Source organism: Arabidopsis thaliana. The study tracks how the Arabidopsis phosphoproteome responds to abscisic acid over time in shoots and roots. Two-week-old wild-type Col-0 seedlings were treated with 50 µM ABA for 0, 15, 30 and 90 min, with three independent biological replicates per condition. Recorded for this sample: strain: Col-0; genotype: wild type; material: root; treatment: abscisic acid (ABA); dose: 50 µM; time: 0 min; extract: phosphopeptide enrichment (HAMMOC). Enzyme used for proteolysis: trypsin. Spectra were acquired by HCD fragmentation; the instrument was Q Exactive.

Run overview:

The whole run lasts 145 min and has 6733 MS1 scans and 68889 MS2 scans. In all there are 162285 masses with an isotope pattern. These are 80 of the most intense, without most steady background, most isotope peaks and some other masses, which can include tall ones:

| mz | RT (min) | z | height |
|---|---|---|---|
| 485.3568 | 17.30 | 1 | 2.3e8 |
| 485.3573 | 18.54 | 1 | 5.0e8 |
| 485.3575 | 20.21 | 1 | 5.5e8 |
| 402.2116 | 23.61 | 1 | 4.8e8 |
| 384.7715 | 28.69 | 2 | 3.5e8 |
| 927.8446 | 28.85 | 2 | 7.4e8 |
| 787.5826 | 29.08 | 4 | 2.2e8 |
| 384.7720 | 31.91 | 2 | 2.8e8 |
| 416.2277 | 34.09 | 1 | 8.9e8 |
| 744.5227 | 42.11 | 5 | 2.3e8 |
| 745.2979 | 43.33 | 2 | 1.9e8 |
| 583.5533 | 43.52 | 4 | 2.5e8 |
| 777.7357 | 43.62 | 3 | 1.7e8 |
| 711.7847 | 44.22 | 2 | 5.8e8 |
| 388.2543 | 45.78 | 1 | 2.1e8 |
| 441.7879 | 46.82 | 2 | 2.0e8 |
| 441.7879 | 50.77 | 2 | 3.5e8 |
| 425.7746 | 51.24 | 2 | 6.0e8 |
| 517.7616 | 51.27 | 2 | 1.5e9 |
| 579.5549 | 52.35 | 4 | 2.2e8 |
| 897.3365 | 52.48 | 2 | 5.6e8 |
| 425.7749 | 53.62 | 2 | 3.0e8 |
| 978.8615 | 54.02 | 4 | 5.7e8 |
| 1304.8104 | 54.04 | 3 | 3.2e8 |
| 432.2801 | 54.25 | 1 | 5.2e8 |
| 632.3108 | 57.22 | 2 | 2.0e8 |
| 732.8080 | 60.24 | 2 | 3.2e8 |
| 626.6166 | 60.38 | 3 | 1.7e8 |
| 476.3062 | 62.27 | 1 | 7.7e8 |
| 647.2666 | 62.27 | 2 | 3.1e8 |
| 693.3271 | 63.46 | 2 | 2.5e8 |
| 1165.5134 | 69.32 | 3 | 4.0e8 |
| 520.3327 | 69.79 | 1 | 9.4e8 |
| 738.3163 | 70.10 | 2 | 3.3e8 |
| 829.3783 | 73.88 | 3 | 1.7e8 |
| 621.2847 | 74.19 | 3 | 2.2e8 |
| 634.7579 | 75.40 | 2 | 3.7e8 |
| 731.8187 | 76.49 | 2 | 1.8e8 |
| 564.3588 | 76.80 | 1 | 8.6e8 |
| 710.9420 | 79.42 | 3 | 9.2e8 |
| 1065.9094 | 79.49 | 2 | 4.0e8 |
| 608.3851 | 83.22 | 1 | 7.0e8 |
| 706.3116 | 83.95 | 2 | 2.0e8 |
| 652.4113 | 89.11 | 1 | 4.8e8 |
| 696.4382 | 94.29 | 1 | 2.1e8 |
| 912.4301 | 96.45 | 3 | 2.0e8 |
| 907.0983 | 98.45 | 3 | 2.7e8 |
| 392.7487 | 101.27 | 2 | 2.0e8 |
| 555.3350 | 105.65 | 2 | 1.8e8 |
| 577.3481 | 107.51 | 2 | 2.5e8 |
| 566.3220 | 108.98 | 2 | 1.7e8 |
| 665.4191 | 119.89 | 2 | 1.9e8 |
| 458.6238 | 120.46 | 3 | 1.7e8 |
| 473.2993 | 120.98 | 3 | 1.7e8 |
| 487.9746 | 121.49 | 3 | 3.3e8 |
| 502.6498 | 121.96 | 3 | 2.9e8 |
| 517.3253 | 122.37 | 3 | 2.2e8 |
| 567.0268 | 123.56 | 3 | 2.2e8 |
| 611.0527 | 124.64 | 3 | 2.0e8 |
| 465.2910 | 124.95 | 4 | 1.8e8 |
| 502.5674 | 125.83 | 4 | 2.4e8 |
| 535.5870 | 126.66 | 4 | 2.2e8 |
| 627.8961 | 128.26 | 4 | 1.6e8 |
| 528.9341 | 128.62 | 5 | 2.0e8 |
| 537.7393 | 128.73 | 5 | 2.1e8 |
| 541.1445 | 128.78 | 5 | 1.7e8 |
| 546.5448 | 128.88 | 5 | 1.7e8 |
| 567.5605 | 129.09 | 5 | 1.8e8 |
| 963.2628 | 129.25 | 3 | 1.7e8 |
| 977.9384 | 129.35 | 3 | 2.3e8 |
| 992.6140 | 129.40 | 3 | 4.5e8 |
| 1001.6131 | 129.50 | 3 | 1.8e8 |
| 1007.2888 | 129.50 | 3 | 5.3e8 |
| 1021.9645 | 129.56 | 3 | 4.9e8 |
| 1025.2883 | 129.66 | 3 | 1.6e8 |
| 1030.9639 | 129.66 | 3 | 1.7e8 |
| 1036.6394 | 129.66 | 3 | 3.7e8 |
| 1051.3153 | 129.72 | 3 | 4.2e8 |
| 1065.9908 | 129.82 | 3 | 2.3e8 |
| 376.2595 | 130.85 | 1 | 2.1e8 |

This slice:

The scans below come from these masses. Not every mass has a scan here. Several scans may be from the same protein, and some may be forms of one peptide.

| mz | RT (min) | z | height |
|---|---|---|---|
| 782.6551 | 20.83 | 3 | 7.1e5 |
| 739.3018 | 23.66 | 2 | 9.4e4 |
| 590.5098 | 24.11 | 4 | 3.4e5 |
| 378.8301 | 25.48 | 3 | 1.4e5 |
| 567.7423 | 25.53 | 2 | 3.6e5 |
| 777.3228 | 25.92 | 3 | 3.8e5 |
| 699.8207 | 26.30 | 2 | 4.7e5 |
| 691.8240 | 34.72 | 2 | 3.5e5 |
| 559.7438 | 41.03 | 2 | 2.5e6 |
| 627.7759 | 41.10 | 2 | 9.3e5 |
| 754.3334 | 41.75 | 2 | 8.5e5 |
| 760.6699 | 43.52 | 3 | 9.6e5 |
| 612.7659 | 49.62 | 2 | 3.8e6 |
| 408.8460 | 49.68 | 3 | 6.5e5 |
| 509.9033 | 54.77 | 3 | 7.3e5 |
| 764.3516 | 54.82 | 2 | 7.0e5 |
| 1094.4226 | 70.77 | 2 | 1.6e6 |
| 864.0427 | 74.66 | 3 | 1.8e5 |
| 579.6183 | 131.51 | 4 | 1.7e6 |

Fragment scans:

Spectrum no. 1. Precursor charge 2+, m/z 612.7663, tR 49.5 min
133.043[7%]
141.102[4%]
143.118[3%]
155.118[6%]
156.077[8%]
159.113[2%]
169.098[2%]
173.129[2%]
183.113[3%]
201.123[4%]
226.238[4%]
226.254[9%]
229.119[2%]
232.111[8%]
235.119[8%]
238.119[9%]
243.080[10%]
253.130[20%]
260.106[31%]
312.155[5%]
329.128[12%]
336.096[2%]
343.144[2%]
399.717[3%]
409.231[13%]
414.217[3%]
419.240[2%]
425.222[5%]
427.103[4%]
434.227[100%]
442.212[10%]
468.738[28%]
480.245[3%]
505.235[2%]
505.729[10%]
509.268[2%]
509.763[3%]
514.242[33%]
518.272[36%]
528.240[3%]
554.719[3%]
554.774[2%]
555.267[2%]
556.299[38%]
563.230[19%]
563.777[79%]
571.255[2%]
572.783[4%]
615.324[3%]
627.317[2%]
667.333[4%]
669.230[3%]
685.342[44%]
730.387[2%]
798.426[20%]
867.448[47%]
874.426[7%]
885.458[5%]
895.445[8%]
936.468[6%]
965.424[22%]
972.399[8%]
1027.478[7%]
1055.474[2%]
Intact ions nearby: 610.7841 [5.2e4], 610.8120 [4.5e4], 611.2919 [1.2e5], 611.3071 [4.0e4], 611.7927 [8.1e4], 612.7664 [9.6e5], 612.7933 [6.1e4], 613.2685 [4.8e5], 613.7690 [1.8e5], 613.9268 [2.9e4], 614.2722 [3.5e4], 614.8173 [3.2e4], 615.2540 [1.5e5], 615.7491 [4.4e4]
Interpretation: VC(cam)S(ph)LEFRPH
ID confidence: 99%
Source protein: Regulatory-associated protein of TOR 1 (RAPTOR1, Q93YQ1)
Ion assignments: 156.077 [y1], 253.130 [y2], 409.231 [y3], 556.299 [y4], 685.342 [y5], 798.426 [y6], 399.717 [y6(2+)], 965.424 [y7], 563.230 [y8(2+)], 260.106 [b2], 427.103 [b3], 669.230 [b5], 972.399 [b7], 235.119 [y2-H2O], 667.333 [y5-H2O], 867.448 [y7-H3PO4], 434.227 [y7-H3PO4(2+)], 1027.478 [y8-H3PO4], 514.242 [y8-H3PO4(2+)], 554.719 [y8-NH3(2+)], 329.128 [b3-H3PO4], 442.212 [b4-H3PO4], 571.255 [b5-H3PO4], 874.426 [b7-H3PO4], 232.111 [a2], 563.777 [parent-H3PO4(2+)], 133.043 [imm. C(cam)]

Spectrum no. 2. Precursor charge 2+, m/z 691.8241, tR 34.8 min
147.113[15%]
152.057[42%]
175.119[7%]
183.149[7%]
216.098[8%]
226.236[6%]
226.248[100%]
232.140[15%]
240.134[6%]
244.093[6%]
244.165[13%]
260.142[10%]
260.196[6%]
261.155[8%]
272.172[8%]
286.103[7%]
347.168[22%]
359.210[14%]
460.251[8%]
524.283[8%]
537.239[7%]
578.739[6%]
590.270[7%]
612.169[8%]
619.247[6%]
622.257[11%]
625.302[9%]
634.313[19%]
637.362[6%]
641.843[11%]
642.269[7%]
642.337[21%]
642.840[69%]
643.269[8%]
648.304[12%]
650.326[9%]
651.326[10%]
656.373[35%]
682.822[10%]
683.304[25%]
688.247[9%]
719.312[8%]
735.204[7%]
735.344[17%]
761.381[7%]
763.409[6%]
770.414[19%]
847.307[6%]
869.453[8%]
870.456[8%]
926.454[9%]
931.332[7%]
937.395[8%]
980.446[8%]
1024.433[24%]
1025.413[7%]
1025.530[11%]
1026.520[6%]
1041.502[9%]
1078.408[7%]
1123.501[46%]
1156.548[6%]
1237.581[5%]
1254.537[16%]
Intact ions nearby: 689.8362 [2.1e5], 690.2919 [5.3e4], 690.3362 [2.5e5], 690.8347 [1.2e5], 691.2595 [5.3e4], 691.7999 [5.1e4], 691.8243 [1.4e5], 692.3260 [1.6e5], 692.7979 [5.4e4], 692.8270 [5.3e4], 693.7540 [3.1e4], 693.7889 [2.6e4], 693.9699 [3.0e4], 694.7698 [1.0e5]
Interpretation: KMVSSDLPNS(ph)PK
ID confidence: 99%
Source protein: Nematode resistance protein-like HSPRO2 (HSPRO2, O04203)
Ion assignments: 147.113 [y1], 244.165 [y2], 622.257 [y5], 735.344 [y6], 937.395 [y8], 1024.433 [y9], 1123.501 [y10], 1254.537 [y11], 260.142 [b2], 359.210 [b3], 648.304 [b6], 761.381 [b7], 524.283 [y5-H3PO4], 637.362 [y6-H3PO4], 926.454 [y9-H3PO4], 1025.530 [y10-H3PO4], 1041.502 [b10-H3PO4], 642.840 [parent-H3PO4(2+)], 682.822 [parent-H2O(2+)], 683.304 [parent-NH3(2+)]

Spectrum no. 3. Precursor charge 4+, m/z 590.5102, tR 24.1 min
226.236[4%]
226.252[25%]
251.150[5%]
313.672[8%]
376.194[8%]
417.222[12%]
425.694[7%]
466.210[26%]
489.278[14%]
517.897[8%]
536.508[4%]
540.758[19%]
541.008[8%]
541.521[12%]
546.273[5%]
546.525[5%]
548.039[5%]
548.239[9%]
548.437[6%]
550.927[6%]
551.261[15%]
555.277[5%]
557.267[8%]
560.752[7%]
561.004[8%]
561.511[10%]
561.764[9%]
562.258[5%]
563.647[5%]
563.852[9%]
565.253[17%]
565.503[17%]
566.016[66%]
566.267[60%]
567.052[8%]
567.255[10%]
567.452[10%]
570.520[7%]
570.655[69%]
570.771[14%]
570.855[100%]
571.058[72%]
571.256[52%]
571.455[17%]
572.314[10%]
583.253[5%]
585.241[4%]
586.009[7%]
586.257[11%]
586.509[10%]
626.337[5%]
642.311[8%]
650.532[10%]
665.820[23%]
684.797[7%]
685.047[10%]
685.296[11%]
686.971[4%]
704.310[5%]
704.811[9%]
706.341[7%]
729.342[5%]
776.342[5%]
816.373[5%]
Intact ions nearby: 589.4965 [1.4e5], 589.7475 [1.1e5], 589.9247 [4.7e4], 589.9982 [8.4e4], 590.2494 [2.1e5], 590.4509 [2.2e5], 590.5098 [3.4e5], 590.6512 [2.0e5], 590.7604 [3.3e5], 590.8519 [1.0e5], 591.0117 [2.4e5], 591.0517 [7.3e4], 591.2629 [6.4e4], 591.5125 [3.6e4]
Interpretation: TRSS(ph)RPPS(ph)PASSTSSSHLSNR
ID confidence: 20%
Next best: TRS(ph)SRPPS(ph)PASSTSSSHLSNR (15%); T(ph)RSSRPPS(ph)PASSTSSSHLSNR (10%)
The peaks do not settle the modification site.
Source protein: Kinesin-like protein KIN-7D, mitochondrial (KIN7D, Q8W5R5), if the peptide is right
Ion assignments under the best match: 376.194 [y3], 489.278 [y4], 626.337 [y5], 313.672 [y5(2+)], 665.820 [y13(2+)], 466.210 [b8-H3PO4(2+)], 566.016 [parent-H3PO4(4+)], 586.009 [parent-H2O(4+)], 586.257 [parent-NH3(4+)], 566.267 [parent-H3PO4(4+) iso1], 586.509 [parent-NH3(4+) iso1]

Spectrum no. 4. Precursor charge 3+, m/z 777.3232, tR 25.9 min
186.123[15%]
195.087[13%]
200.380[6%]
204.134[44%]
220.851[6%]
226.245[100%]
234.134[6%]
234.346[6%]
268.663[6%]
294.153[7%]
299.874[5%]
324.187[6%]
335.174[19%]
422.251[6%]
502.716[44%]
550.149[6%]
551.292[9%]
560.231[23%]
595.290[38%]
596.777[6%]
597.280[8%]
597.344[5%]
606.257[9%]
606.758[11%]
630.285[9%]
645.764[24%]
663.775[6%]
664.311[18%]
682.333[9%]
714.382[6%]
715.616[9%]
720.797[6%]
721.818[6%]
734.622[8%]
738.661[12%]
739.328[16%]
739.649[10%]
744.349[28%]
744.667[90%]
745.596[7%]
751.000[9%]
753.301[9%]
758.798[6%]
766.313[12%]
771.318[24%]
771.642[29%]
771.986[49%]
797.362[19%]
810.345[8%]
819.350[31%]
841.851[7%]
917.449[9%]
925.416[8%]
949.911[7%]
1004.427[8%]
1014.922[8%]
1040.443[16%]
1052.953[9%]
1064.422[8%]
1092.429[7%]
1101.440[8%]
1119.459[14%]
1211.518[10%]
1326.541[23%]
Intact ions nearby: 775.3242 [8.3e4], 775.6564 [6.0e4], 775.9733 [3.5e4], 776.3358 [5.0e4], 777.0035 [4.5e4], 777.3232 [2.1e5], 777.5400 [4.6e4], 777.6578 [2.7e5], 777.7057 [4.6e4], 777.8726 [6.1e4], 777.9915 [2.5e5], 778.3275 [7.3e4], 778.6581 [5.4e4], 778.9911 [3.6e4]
Interpretation: RMMNEQDVDGNT(ph)PLHLAT(ph)K
ID confidence: 55%
Source protein: hypothetical protein (AT9943_LOCUS241, A0A7G2DQ38), if the peptide is right
Ion assignments: 1040.443 [y8], 1211.518 [y10], 606.257 [y10(2+)], 1326.541 [y11], 663.775 [y11(2+)], 1004.427 [b8], 502.716 [b8(2+)], 1119.459 [b9], 560.231 [b9(2+)], 645.764 [b11(2+)], 1092.429 [b18(2+)], 664.311 [y12-H3PO4(2+)], 1101.440 [b9-H2O], 744.667 [parent-H3PO4(3+)], 771.318 [parent-H2O(3+)], 771.642 [parent-NH3(3+)], 606.758 [y10(2+) iso1]

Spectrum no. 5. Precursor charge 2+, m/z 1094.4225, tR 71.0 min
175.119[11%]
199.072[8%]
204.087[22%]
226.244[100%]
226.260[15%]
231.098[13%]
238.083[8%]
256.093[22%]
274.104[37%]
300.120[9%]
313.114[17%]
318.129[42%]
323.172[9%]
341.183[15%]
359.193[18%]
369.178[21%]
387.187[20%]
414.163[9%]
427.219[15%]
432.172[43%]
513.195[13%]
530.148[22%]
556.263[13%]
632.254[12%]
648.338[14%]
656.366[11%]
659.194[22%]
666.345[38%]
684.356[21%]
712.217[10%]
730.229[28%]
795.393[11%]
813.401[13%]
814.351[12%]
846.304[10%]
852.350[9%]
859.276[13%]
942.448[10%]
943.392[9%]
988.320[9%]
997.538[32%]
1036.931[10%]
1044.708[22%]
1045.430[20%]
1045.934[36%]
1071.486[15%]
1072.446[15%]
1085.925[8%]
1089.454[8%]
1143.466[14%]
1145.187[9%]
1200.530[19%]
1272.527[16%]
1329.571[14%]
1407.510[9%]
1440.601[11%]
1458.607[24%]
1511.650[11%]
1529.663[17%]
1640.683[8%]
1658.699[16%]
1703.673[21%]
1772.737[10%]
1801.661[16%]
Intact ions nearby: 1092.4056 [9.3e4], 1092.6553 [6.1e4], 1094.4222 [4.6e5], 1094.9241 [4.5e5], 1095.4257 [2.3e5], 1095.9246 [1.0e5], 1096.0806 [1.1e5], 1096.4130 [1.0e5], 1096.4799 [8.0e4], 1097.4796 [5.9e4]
Interpretation: EGSLPTVEEEEEEAENS(ph)ET
ID confidence: 99%
Source protein: hypothetical protein (At4g37100, A0A178UX01)
Ion assignments: 530.148 [y4], 659.194 [y5], 730.229 [y6], 859.276 [y7], 988.320 [y8], 1801.661 [y15], 274.104 [b3], 387.187 [b4], 684.356 [b7], 813.401 [b8], 942.448 [b9], 1071.486 [b10], 1200.530 [b11], 1329.571 [b12], 1458.607 [b13], 1529.663 [b14], 1658.699 [b15], 1772.737 [b16], 231.098 [y2-H2O], 318.129 [y3-H3PO4], 432.172 [y4-H3PO4], 632.254 [y6-H3PO4], 712.217 [y6-H2O], 1703.673 [y15-H3PO4], 256.093 [b3-H2O], 369.178 [b4-H2O], 666.345 [b7-H2O], 795.393 [b8-H2O], 1440.601 [b13-H2O], 1511.650 [b14-H2O], 1640.683 [b15-H2O], 359.193 [a4], 656.366 [a7], 1045.430 [parent-H3PO4(2+)], 1085.925 [parent-NH3(2+)], 427.219 [internal PTVE], 556.263 [internal PTVEE], 1045.934 [parent-H3PO4(2+) iso1]

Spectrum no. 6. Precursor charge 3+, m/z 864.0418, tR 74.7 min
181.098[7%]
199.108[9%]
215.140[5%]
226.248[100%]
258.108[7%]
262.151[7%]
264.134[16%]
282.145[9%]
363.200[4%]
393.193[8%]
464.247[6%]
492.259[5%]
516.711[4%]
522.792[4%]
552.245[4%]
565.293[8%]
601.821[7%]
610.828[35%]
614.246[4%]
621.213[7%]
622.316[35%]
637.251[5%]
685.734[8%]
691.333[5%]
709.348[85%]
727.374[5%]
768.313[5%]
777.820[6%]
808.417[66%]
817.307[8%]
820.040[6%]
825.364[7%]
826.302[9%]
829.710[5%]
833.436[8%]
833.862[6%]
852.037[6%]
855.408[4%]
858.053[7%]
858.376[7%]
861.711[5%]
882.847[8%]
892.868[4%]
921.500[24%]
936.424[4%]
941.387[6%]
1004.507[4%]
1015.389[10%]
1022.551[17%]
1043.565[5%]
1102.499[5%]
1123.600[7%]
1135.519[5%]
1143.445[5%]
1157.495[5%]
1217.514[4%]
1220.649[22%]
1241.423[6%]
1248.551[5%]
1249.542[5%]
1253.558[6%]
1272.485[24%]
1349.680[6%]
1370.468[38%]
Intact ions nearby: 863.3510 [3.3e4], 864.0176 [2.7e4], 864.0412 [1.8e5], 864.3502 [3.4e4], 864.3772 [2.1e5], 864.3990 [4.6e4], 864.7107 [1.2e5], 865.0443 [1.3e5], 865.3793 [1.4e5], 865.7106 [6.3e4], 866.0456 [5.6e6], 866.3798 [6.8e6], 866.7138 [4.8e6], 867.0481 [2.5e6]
Interpretation: DAES(ph)VHNS(ph)IQEPTTLVSGTTTSR
ID confidence: 99%
Source protein: Transcription factor GTE5, chloroplastic (GTE5, Q8H1D7)
Ion assignments: 262.151 [y2], 363.200 [y3], 464.247 [y4], 565.293 [y5], 622.316 [y6], 709.348 [y7], 808.417 [y8], 921.500 [y9], 1022.551 [y10], 1123.600 [y11], 1220.649 [y12], 610.828 [y12(2+)], 1349.680 [y13], 1241.423 [b10], 621.213 [b10(2+)], 1370.468 [b11], 685.734 [b11(2+)], 941.387 [b16(2+)], 691.333 [y7-H2O], 601.821 [y12-H2O(2+)], 1015.389 [b9-H3PO4], 1143.445 [b10-H3PO4], 1272.485 [b11-H3PO4], 826.302 [b14-H2O(2+)], 882.847 [b15-H2O(2+)], 181.098 [internal PT-H2O], 199.108 [internal PT], 215.140 [internal TL], 258.108 [internal QE]

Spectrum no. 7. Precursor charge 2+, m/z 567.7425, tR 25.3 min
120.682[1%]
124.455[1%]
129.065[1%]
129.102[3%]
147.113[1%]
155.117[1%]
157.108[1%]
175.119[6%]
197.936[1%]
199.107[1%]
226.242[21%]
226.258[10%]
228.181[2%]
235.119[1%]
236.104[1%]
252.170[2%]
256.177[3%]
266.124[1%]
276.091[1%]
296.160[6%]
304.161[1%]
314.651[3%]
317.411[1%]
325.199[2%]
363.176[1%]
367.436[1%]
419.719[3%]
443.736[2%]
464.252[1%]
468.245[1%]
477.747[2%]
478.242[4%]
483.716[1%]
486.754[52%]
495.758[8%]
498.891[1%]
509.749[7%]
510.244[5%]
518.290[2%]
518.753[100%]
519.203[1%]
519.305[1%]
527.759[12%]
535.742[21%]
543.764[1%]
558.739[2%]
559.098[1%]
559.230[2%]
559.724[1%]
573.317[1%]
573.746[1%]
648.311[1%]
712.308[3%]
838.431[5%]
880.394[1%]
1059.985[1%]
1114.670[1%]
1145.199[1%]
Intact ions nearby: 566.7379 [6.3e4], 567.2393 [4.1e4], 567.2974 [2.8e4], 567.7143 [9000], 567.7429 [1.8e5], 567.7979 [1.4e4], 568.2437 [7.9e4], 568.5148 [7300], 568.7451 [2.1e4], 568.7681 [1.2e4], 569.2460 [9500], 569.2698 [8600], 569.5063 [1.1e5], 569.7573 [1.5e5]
Interpretation: RVS(ph)FNM(ox)ER
ID confidence: 99%
Source protein: hypothetical protein (At4g37100, A0A178UX01)
Ion assignments: 175.119 [y1], 304.161 [y2], 712.308 [y5], 256.177 [b2], 157.108 [y1-H2O], 648.311 [y5-CH4SO], 880.394 [y7-H3PO4], 325.199 [b3-H3PO4], 228.181 [a2], 518.753 [parent-H3PO4(2+)], 535.742 [parent-CH4SO(2+)], 558.739 [parent-H2O(2+)], 559.230 [parent-NH3(2+)]

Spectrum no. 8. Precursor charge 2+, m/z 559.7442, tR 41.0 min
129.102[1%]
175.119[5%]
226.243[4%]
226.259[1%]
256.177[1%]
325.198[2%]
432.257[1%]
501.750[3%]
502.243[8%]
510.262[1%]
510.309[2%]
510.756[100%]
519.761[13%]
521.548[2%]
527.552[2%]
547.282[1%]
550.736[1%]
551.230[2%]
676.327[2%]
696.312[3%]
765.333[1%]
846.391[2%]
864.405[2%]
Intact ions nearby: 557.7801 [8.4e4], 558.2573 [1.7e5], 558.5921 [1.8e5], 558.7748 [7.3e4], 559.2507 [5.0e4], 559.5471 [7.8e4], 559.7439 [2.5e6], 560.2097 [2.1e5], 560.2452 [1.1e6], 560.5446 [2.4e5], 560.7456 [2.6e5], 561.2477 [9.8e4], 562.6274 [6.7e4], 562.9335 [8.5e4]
Relative to scan 7, this peptide measures about 16.00 Da lighter. Recurring here: scan 7's b2 and y1. Moved by the same mass: that scan's y5 to 696.312.
Interpretation: RVS(ph)FNMER
ID confidence: 99%
Source protein: hypothetical protein (At4g37100, A0A178UX01)
Ion assignments: 175.119 [y1], 696.312 [y5], 256.177 [b2], 765.333 [y6-H3PO4], 864.405 [y7-H3PO4], 325.198 [b3-H3PO4], 846.391 [b7-H3PO4], 510.756 [parent-H3PO4(2+)], 550.736 [parent-H2O(2+)], 551.230 [parent-NH3(2+)]

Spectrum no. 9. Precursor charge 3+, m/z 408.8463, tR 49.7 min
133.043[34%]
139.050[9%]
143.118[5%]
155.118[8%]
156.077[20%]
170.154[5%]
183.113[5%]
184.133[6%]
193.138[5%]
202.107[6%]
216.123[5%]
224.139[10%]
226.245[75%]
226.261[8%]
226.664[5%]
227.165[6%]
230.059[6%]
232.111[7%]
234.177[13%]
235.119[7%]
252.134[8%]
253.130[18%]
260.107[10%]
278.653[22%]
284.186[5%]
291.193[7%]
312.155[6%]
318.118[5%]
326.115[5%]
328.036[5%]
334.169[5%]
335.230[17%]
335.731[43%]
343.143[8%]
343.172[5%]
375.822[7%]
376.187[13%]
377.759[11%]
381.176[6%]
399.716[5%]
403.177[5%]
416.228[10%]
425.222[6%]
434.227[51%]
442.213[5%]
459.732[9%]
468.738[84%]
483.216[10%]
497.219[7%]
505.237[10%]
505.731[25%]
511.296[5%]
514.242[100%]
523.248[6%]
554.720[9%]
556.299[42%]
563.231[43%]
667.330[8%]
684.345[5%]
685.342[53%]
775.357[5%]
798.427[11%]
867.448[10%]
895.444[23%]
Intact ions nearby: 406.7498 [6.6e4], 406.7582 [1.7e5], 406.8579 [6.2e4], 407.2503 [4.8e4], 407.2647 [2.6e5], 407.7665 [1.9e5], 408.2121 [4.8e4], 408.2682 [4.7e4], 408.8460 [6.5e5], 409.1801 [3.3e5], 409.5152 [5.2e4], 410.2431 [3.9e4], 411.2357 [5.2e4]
Same neutral mass as scan 1, in a different charge state and at about the same time. The peaks in common include scan 1's b2, y1, y2, y4, y5, y6, y6(2+) and y8(2+).
Interpretation: VC(cam)S(ph)LEFRPH
ID confidence: 99%
Source protein: Regulatory-associated protein of TOR 1 (RAPTOR1, Q93YQ1)
Ion assignments: 156.077 [y1], 253.130 [y2], 556.299 [y4], 278.653 [y4(2+)], 685.342 [y5], 343.172 [y5(2+)], 798.427 [y6], 399.716 [y6(2+)], 483.216 [y7(2+)], 563.231 [y8(2+)], 375.822 [y8(3+)], 260.107 [b2], 235.119 [y2-H2O], 667.330 [y5-H2O], 334.169 [y5-H2O(2+)], 867.448 [y7-H3PO4], 434.227 [y7-H3PO4(2+)], 514.242 [y8-H3PO4(2+)], 554.720 [y8-NH3(2+)], 442.213 [b4-H3PO4], 232.111 [a2], 376.187 [parent-H3PO4(3+)], 328.036 [internal C(cam)S(ph)], 133.043 [imm. C(cam)]

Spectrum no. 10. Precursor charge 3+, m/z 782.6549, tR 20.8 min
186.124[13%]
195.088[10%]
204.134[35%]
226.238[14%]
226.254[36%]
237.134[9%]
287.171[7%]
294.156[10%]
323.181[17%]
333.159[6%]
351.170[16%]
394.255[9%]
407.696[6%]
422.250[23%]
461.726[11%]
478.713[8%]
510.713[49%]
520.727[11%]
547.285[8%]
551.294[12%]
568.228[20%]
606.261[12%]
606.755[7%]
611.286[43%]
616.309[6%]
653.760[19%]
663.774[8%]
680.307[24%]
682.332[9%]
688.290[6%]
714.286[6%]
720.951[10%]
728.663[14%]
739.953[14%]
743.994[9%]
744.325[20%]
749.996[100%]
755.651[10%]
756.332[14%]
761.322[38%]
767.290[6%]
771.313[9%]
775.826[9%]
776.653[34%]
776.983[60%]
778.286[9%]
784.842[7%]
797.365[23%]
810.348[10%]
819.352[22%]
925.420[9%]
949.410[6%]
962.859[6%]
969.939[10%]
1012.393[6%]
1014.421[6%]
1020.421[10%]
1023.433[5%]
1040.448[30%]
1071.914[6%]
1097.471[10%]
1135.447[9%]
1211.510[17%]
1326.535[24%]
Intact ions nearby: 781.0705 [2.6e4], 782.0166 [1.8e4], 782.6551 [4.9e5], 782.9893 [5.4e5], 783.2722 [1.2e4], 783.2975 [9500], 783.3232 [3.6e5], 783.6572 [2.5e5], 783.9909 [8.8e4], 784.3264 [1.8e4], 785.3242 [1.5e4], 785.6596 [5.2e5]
Interpretation: RMM(ox)NEQDVDGNT(ph)PLHLAT(ph)K
ID confidence: 25%
Next best: RM(ox)MNEQDVDGNT(ph)PLHLAT(ph)K (20%)
The peaks do not settle the modification site.
Source protein: hypothetical protein (AT9943_LOCUS241, A0A7G2DQ38), if the peptide is right
Ion assignments under the best match: 1040.448 [y8], 520.727 [y8(2+)], 1211.510 [y10], 606.261 [y10(2+)], 1326.535 [y11], 663.774 [y11(2+)], 1020.421 [b8], 510.713 [b8(2+)], 1135.447 [b9], 568.228 [b9(2+)], 653.760 [b11(2+)], 1023.433 [y8-NH3], 925.420 [b16-H3PO4(2+)], 749.996 [parent-H3PO4(3+)], 761.322 [parent-CH4SO(3+)], 776.653 [parent-H2O(3+)], 776.983 [parent-NH3(3+)]

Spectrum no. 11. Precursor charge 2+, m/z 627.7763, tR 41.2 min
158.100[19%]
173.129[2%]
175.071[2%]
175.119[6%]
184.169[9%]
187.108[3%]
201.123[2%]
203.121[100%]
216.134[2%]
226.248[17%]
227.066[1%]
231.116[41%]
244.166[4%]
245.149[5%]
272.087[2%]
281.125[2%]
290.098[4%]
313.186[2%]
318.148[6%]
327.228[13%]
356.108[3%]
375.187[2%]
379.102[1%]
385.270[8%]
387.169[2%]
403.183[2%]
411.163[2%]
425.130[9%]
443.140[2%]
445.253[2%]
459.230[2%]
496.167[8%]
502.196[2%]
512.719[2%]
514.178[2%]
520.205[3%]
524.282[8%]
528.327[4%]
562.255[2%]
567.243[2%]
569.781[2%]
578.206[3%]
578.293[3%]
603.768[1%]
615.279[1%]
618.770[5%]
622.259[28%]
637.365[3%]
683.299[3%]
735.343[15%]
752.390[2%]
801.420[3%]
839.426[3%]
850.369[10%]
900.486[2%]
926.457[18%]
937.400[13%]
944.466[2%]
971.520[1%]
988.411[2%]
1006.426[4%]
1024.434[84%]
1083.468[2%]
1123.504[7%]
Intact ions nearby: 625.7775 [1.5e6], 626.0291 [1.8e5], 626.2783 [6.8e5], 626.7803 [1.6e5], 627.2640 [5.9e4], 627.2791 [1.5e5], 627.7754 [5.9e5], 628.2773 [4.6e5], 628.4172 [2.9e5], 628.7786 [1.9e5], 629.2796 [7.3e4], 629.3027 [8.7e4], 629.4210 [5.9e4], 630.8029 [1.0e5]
Compared with scan 2, the neutral mass is about 128.10 Da lighter. Shared peaks include scan 2's y2, y5, y6, y8, y9 and y10. Moved by the same mass: scan 2's b3 to 231.116 (b2 here), b6 to 520.205 (b5 here).
Interpretation: MVSSDLPNS(ph)PK
ID confidence: 99%
Source protein: Nematode resistance protein-like HSPRO2 (HSPRO2, O04203)
Ion assignments: 244.166 [y2], 411.163 [y3], 622.259 [y5], 735.343 [y6], 850.369 [y7], 937.400 [y8], 1024.434 [y9], 512.719 [y9(2+)], 1123.504 [y10], 562.255 [y10(2+)], 231.116 [b2], 318.148 [b3], 520.205 [b5], 313.186 [y3-H3PO4], 524.282 [y5-H3PO4], 637.365 [y6-H3PO4], 752.390 [y7-H3PO4], 839.426 [y8-H3PO4], 926.457 [y9-H3PO4], 1006.426 [y9-H2O], 387.169 [b4-H2O], 502.196 [b5-H2O], 615.279 [b6-H2O], 203.121 [a2], 618.770 [parent-H2O(2+)], 175.071 [internal SS], 187.108 [internal VS], 272.087 [internal SSD-H2O], 290.098 [internal SSD], 379.102 [internal PNS(ph)], 403.183 [internal SSDL]

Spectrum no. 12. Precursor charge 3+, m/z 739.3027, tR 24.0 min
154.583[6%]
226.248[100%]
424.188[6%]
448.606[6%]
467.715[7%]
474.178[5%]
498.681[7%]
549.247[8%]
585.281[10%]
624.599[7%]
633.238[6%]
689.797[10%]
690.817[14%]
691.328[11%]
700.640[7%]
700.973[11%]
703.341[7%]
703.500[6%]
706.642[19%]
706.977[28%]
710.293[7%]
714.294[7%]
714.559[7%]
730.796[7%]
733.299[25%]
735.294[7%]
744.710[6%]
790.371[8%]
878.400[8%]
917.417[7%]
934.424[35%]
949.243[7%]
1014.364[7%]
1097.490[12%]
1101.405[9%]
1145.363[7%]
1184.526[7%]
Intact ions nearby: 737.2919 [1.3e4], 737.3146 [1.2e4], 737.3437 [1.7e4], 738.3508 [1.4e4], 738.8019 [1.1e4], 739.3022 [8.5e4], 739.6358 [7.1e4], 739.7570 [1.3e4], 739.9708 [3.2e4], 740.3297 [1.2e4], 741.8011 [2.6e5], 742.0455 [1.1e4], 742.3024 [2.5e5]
Interpretation: RS(ph)DSGFGGTSSYGSSGSHTSSK
ID confidence: 40%
Next best: RSDS(ph)GFGGTSSYGSSGSHTSSK (35%); RSDSGFGGT(ph)SSYGSSGSHTSSK (5%)
The peaks do not settle the modification site.
Source protein: DEAD-box ATP-dependent RNA helicase 20 (RH20, Q9C718)
Ion assignments under the best match: 703.341 [y7], 790.371 [y8], 934.424 [y10], 467.715 [y10(2+)], 1097.490 [y11], 549.247 [y11(2+)], 1184.526 [y12], 424.188 [b9-H3PO4(2+)], 1014.364 [b10-H2O], 1101.405 [b11-H2O], 706.642 [parent-H3PO4(3+)], 733.299 [parent-H2O(3+)], 706.977 [parent-H3PO4(3+) iso1]

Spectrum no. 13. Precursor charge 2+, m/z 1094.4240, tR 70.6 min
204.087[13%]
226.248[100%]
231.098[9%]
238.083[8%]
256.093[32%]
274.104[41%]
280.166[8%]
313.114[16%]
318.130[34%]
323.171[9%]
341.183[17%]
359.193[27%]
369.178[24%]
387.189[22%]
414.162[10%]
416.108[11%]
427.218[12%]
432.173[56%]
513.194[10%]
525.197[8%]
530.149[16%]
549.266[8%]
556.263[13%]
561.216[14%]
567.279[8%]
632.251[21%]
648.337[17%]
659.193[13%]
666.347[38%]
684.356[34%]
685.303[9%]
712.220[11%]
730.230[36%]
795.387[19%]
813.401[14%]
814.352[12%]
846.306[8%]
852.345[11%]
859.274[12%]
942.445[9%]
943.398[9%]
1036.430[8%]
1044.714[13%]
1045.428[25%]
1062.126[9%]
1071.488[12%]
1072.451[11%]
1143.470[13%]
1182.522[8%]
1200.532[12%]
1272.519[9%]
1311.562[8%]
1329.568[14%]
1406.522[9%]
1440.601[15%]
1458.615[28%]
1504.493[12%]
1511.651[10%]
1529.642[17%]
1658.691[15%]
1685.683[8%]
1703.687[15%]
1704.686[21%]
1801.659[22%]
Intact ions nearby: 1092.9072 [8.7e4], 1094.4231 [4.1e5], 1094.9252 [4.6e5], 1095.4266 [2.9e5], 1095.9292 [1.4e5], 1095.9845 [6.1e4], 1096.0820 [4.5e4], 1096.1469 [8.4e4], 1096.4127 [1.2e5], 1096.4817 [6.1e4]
The same precursor as scan 5 and at about the same time. Shared peaks include that scan's b13, b14, b15, y4, y5, y6, y7 and y15.
Interpretation: EGSLPTVEEEEEEAENS(ph)ET
ID confidence: 99%
Source protein: hypothetical protein (At4g37100, A0A178UX01)
Ion assignments: 416.108 [y3], 530.149 [y4], 659.193 [y5], 730.230 [y6], 859.274 [y7], 1504.493 [y12], 1801.659 [y15], 274.104 [b3], 387.189 [b4], 684.356 [b7], 813.401 [b8], 942.445 [b9], 1071.488 [b10], 1200.532 [b11], 1329.568 [b12], 1458.615 [b13], 1529.642 [b14], 1658.691 [b15], 231.098 [y2-H2O], 318.130 [y3-H3PO4], 432.173 [y4-H3PO4], 561.216 [y5-H3PO4], 632.251 [y6-H3PO4], 712.220 [y6-H2O], 1406.522 [y12-H3PO4], 1703.687 [y15-H3PO4], 256.093 [b3-H2O], 369.178 [b4-H2O], 567.279 [b6-H2O], 666.347 [b7-H2O], 795.387 [b8-H2O], 1182.522 [b11-H2O], 1311.562 [b12-H2O], 1440.601 [b13-H2O], 1511.651 [b14-H2O], 359.193 [a4], 1045.428 [parent-H3PO4(2+)], 427.218 [internal PTVE], 556.263 [internal PTVEE], 685.303 [internal PTVEEE], 1704.686 [y15-H3PO4 iso1]

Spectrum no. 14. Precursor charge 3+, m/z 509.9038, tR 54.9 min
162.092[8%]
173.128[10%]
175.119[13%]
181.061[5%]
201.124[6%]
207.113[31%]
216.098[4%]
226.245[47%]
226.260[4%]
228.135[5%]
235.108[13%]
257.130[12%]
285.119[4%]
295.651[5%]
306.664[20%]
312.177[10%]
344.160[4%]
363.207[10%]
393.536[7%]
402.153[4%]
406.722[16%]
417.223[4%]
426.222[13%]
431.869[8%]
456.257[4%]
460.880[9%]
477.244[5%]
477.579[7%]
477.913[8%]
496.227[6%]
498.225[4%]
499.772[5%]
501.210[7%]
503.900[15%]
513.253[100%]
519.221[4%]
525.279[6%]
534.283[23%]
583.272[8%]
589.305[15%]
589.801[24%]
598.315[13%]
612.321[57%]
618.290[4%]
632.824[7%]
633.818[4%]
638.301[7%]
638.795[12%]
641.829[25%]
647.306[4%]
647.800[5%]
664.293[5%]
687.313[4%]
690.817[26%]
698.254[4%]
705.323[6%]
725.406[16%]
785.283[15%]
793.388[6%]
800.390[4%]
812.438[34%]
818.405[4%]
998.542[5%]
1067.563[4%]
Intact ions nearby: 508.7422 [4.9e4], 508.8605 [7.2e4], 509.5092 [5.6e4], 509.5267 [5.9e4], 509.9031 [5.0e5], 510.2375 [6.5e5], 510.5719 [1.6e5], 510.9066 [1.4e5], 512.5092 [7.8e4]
Interpretation: FSQS(ph)SVSLVSNHR
ID confidence: 98%
Source protein: Regulatory-associated protein of TOR 1 (RAPTOR1, Q93YQ1)
Ion assignments: 175.119 [y1], 312.177 [y2], 426.222 [y3], 513.253 [y4], 257.130 [y4(2+)], 612.321 [y5], 306.664 [y5(2+)], 725.406 [y6], 363.207 [y6(2+)], 812.438 [y7], 406.722 [y7(2+)], 456.257 [y8(2+)], 998.542 [y9], 499.772 [y9(2+)], 583.272 [y10(2+)], 647.306 [y11(2+)], 431.869 [y11(3+)], 690.817 [y12(2+)], 460.880 [y12(3+)], 235.108 [b2], 496.227 [y4-NH3], 1067.563 [y10-H3PO4], 534.283 [y10-H3PO4(2+)], 598.315 [y11-H3PO4(2+)], 638.301 [y11-H2O(2+)], 641.829 [y12-H3PO4(2+)], 519.221 [b5-H3PO4], 618.290 [b6-H3PO4], 698.254 [b6-H2O], 705.323 [b7-H3PO4], 785.283 [b7-H2O], 818.405 [b8-H3PO4], 207.113 [a2], 477.244 [parent-H3PO4(3+)], 503.900 [parent-H2O(3+)], 173.128 [internal SL-CO], 201.124 [internal SL], 216.098 [internal SQ], 477.579 [parent-H3PO4(3+) iso1], 477.913 [parent-H3PO4(3+) iso2]

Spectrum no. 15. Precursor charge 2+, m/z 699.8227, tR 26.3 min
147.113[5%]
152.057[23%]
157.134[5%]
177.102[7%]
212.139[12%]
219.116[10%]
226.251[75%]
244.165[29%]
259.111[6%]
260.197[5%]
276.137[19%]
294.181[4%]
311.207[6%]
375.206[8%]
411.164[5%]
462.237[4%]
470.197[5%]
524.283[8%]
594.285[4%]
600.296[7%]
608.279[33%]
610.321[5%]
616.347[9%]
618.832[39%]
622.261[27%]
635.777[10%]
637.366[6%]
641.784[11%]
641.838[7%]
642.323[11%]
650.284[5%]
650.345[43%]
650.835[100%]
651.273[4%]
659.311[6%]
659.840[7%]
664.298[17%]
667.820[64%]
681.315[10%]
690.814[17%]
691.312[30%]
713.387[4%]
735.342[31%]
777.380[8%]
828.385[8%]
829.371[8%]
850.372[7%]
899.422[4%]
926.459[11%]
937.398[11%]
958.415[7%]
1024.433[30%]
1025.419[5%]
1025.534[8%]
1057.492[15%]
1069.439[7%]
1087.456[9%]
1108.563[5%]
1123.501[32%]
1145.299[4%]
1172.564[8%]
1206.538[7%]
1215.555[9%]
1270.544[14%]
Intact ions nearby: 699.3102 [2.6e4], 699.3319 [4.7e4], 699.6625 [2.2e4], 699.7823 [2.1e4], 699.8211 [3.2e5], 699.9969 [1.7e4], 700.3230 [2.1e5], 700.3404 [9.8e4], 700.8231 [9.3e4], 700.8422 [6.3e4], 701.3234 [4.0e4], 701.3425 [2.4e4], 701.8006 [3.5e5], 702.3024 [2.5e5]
Relative to scan 2, the neutral mass is about 16.00 Da heavier. Recurring here: that scan's y1, y2, y5, y6, y8, y9 and y10. Shifted by that mass: scan 2's b2 to 276.137, b3 to 375.206, b6 to 664.298, b7 to 777.380, y11 to 1270.544.
Interpretation: KM(ox)VSSDLPNS(ph)PK
ID confidence: 99%
Source protein: Nematode resistance protein-like HSPRO2 (HSPRO2, O04203)
Ion assignments: 147.113 [y1], 244.165 [y2], 411.164 [y3], 622.261 [y5], 735.342 [y6], 850.372 [y7], 937.398 [y8], 1024.433 [y9], 1123.501 [y10], 1270.544 [y11], 635.777 [y11(2+)], 276.137 [b2], 375.206 [b3], 462.237 [b4], 664.298 [b6], 777.380 [b7], 524.283 [y5-H3PO4], 637.366 [y6-H3PO4], 926.459 [y9-H3PO4], 1025.534 [y10-H3PO4], 1172.564 [y11-H3PO4], 1206.538 [y11-CH4SO], 212.139 [b2-CH4SO], 259.111 [b2-NH3], 311.207 [b3-CH4SO], 600.296 [b6-CH4SO], 713.387 [b7-CH4SO], 1057.492 [b10-H3PO4], 650.835 [parent-H3PO4(2+)], 667.820 [parent-CH4SO(2+)], 690.814 [parent-H2O(2+)], 691.312 [parent-NH3(2+)]

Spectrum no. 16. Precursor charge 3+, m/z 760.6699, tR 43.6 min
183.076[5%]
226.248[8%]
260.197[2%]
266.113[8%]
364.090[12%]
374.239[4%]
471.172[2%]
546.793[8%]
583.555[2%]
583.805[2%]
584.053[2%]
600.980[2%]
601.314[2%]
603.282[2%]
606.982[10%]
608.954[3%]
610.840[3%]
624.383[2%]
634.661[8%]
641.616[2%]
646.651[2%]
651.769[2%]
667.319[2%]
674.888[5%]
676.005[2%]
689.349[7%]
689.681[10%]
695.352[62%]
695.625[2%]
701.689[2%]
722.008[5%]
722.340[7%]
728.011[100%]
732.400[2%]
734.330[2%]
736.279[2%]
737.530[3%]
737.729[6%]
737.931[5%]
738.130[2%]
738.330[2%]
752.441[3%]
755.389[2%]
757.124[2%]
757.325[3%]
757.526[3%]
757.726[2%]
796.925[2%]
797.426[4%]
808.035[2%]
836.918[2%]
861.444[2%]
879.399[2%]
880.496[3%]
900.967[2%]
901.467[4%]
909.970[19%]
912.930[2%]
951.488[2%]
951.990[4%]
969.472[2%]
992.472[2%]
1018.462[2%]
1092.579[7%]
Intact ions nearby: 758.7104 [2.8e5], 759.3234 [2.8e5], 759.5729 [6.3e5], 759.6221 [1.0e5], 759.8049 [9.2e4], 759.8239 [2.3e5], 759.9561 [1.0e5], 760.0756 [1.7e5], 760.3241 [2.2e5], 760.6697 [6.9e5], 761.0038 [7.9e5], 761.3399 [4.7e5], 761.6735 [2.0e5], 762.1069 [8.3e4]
Interpretation: (ac)-S(ph)AT(ph)PEEDKKPDQGAHINLK
ID confidence: 99%
Source protein: Small ubiquitin-related modifier 2 (SUMO2, Q9FLP6)
Ion assignments: 260.197 [y2], 374.239 [y3], 624.383 [y5], 752.441 [y7], 880.496 [y8], 1092.579 [y10], 546.793 [y10(2+)], 610.840 [y11(2+)], 674.888 [y12(2+)], 732.400 [y13(2+)], 796.925 [y14(2+)], 861.444 [y15(2+)], 909.970 [y16(2+)], 606.982 [y16(3+)], 667.319 [y17(3+)], 900.967 [y16-H2O(2+)], 951.488 [y17-H3PO4(2+)], 183.076 [b2-H3PO4], 364.090 [b3-H3PO4], 651.769 [b11-H3PO4(2+)], 1018.462 [b18-H3PO4(2+)], 728.011 [parent-H3PO4(3+)], 471.172 [internal PEED], 951.990 [y17-H3PO4(2+) iso1]

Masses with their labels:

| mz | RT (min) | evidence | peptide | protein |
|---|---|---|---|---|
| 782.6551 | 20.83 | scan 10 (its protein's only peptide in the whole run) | RMM(ox)NEQDVDGNT(ph)PLHLAT(ph)K (only a guess) | hypothetical protein (A0A7G2DQ38), if the peptide is right (rests on one peptide) |
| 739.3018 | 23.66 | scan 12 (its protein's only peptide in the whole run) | RS(ph)DSGFGGTSSYGSSGSHTSSK (site uncertain) | RH20 (rests on one peptide) |
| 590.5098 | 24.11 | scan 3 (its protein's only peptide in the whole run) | TRSS(ph)RPPS(ph)PASSTSSSHLSNR (only a guess) | KIN7D, if the peptide is right (rests on one peptide) |
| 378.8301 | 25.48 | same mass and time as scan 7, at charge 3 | RVS(ph)FNM(ox)ER | hypothetical protein (A0A178UX01) |
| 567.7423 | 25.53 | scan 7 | RVS(ph)FNM(ox)ER | hypothetical protein (A0A178UX01) |
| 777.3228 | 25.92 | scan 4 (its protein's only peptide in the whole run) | RMMNEQDVDGNT(ph)PLHLAT(ph)K (uncertain) | hypothetical protein (A0A7G2DQ38), if the peptide is right (rests on one peptide) |
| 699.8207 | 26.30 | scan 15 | KM(ox)VSSDLPNS(ph)PK | HSPRO2 |
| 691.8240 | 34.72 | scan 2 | KMVSSDLPNS(ph)PK | HSPRO2 |
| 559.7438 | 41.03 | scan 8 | RVS(ph)FNMER | hypothetical protein (A0A178UX01) |
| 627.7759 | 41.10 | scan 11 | MVSSDLPNS(ph)PK | HSPRO2 |
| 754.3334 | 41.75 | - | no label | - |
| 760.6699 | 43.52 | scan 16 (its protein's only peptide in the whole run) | (ac)-S(ph)AT(ph)PEEDKKPDQGAHINLK | SUMO2 (rests on one peptide) |
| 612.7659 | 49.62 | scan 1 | VC(cam)S(ph)LEFRPH | RAPTOR1 |
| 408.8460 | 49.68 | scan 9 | VC(cam)S(ph)LEFRPH | RAPTOR1 |
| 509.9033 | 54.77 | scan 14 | FSQS(ph)SVSLVSNHR | RAPTOR1 |
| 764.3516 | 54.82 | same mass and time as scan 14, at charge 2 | FSQS(ph)SVSLVSNHR | RAPTOR1 |
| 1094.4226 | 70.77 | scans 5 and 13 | EGSLPTVEEEEEEAENS(ph)ET | hypothetical protein (A0A178UX01) |
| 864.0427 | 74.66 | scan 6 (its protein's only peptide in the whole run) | DAES(ph)VHNS(ph)IQEPTTLVSGTTTSR | GTE5 (rests on one peptide) |
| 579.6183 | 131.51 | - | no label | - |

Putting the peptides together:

- Scans 1, 9 and 14: 2 peptides of Regulatory-associated protein of TOR 1 (RAPTOR1, Q93YQ1). These scans cover residues 11-23 and 929-937 of its 1344 residues.
- Scans 2, 11 and 15: 2 peptides of Nematode resistance protein-like HSPRO2 (HSPRO2, O04203). These scans cover residues 9-20 of its 435 residues.
- Scans 5, 7, 8 and 13: 2 peptides of hypothetical protein (At4g37100, A0A178UX01). These scans cover residues 657-664 and 878-896 of its 896 residues.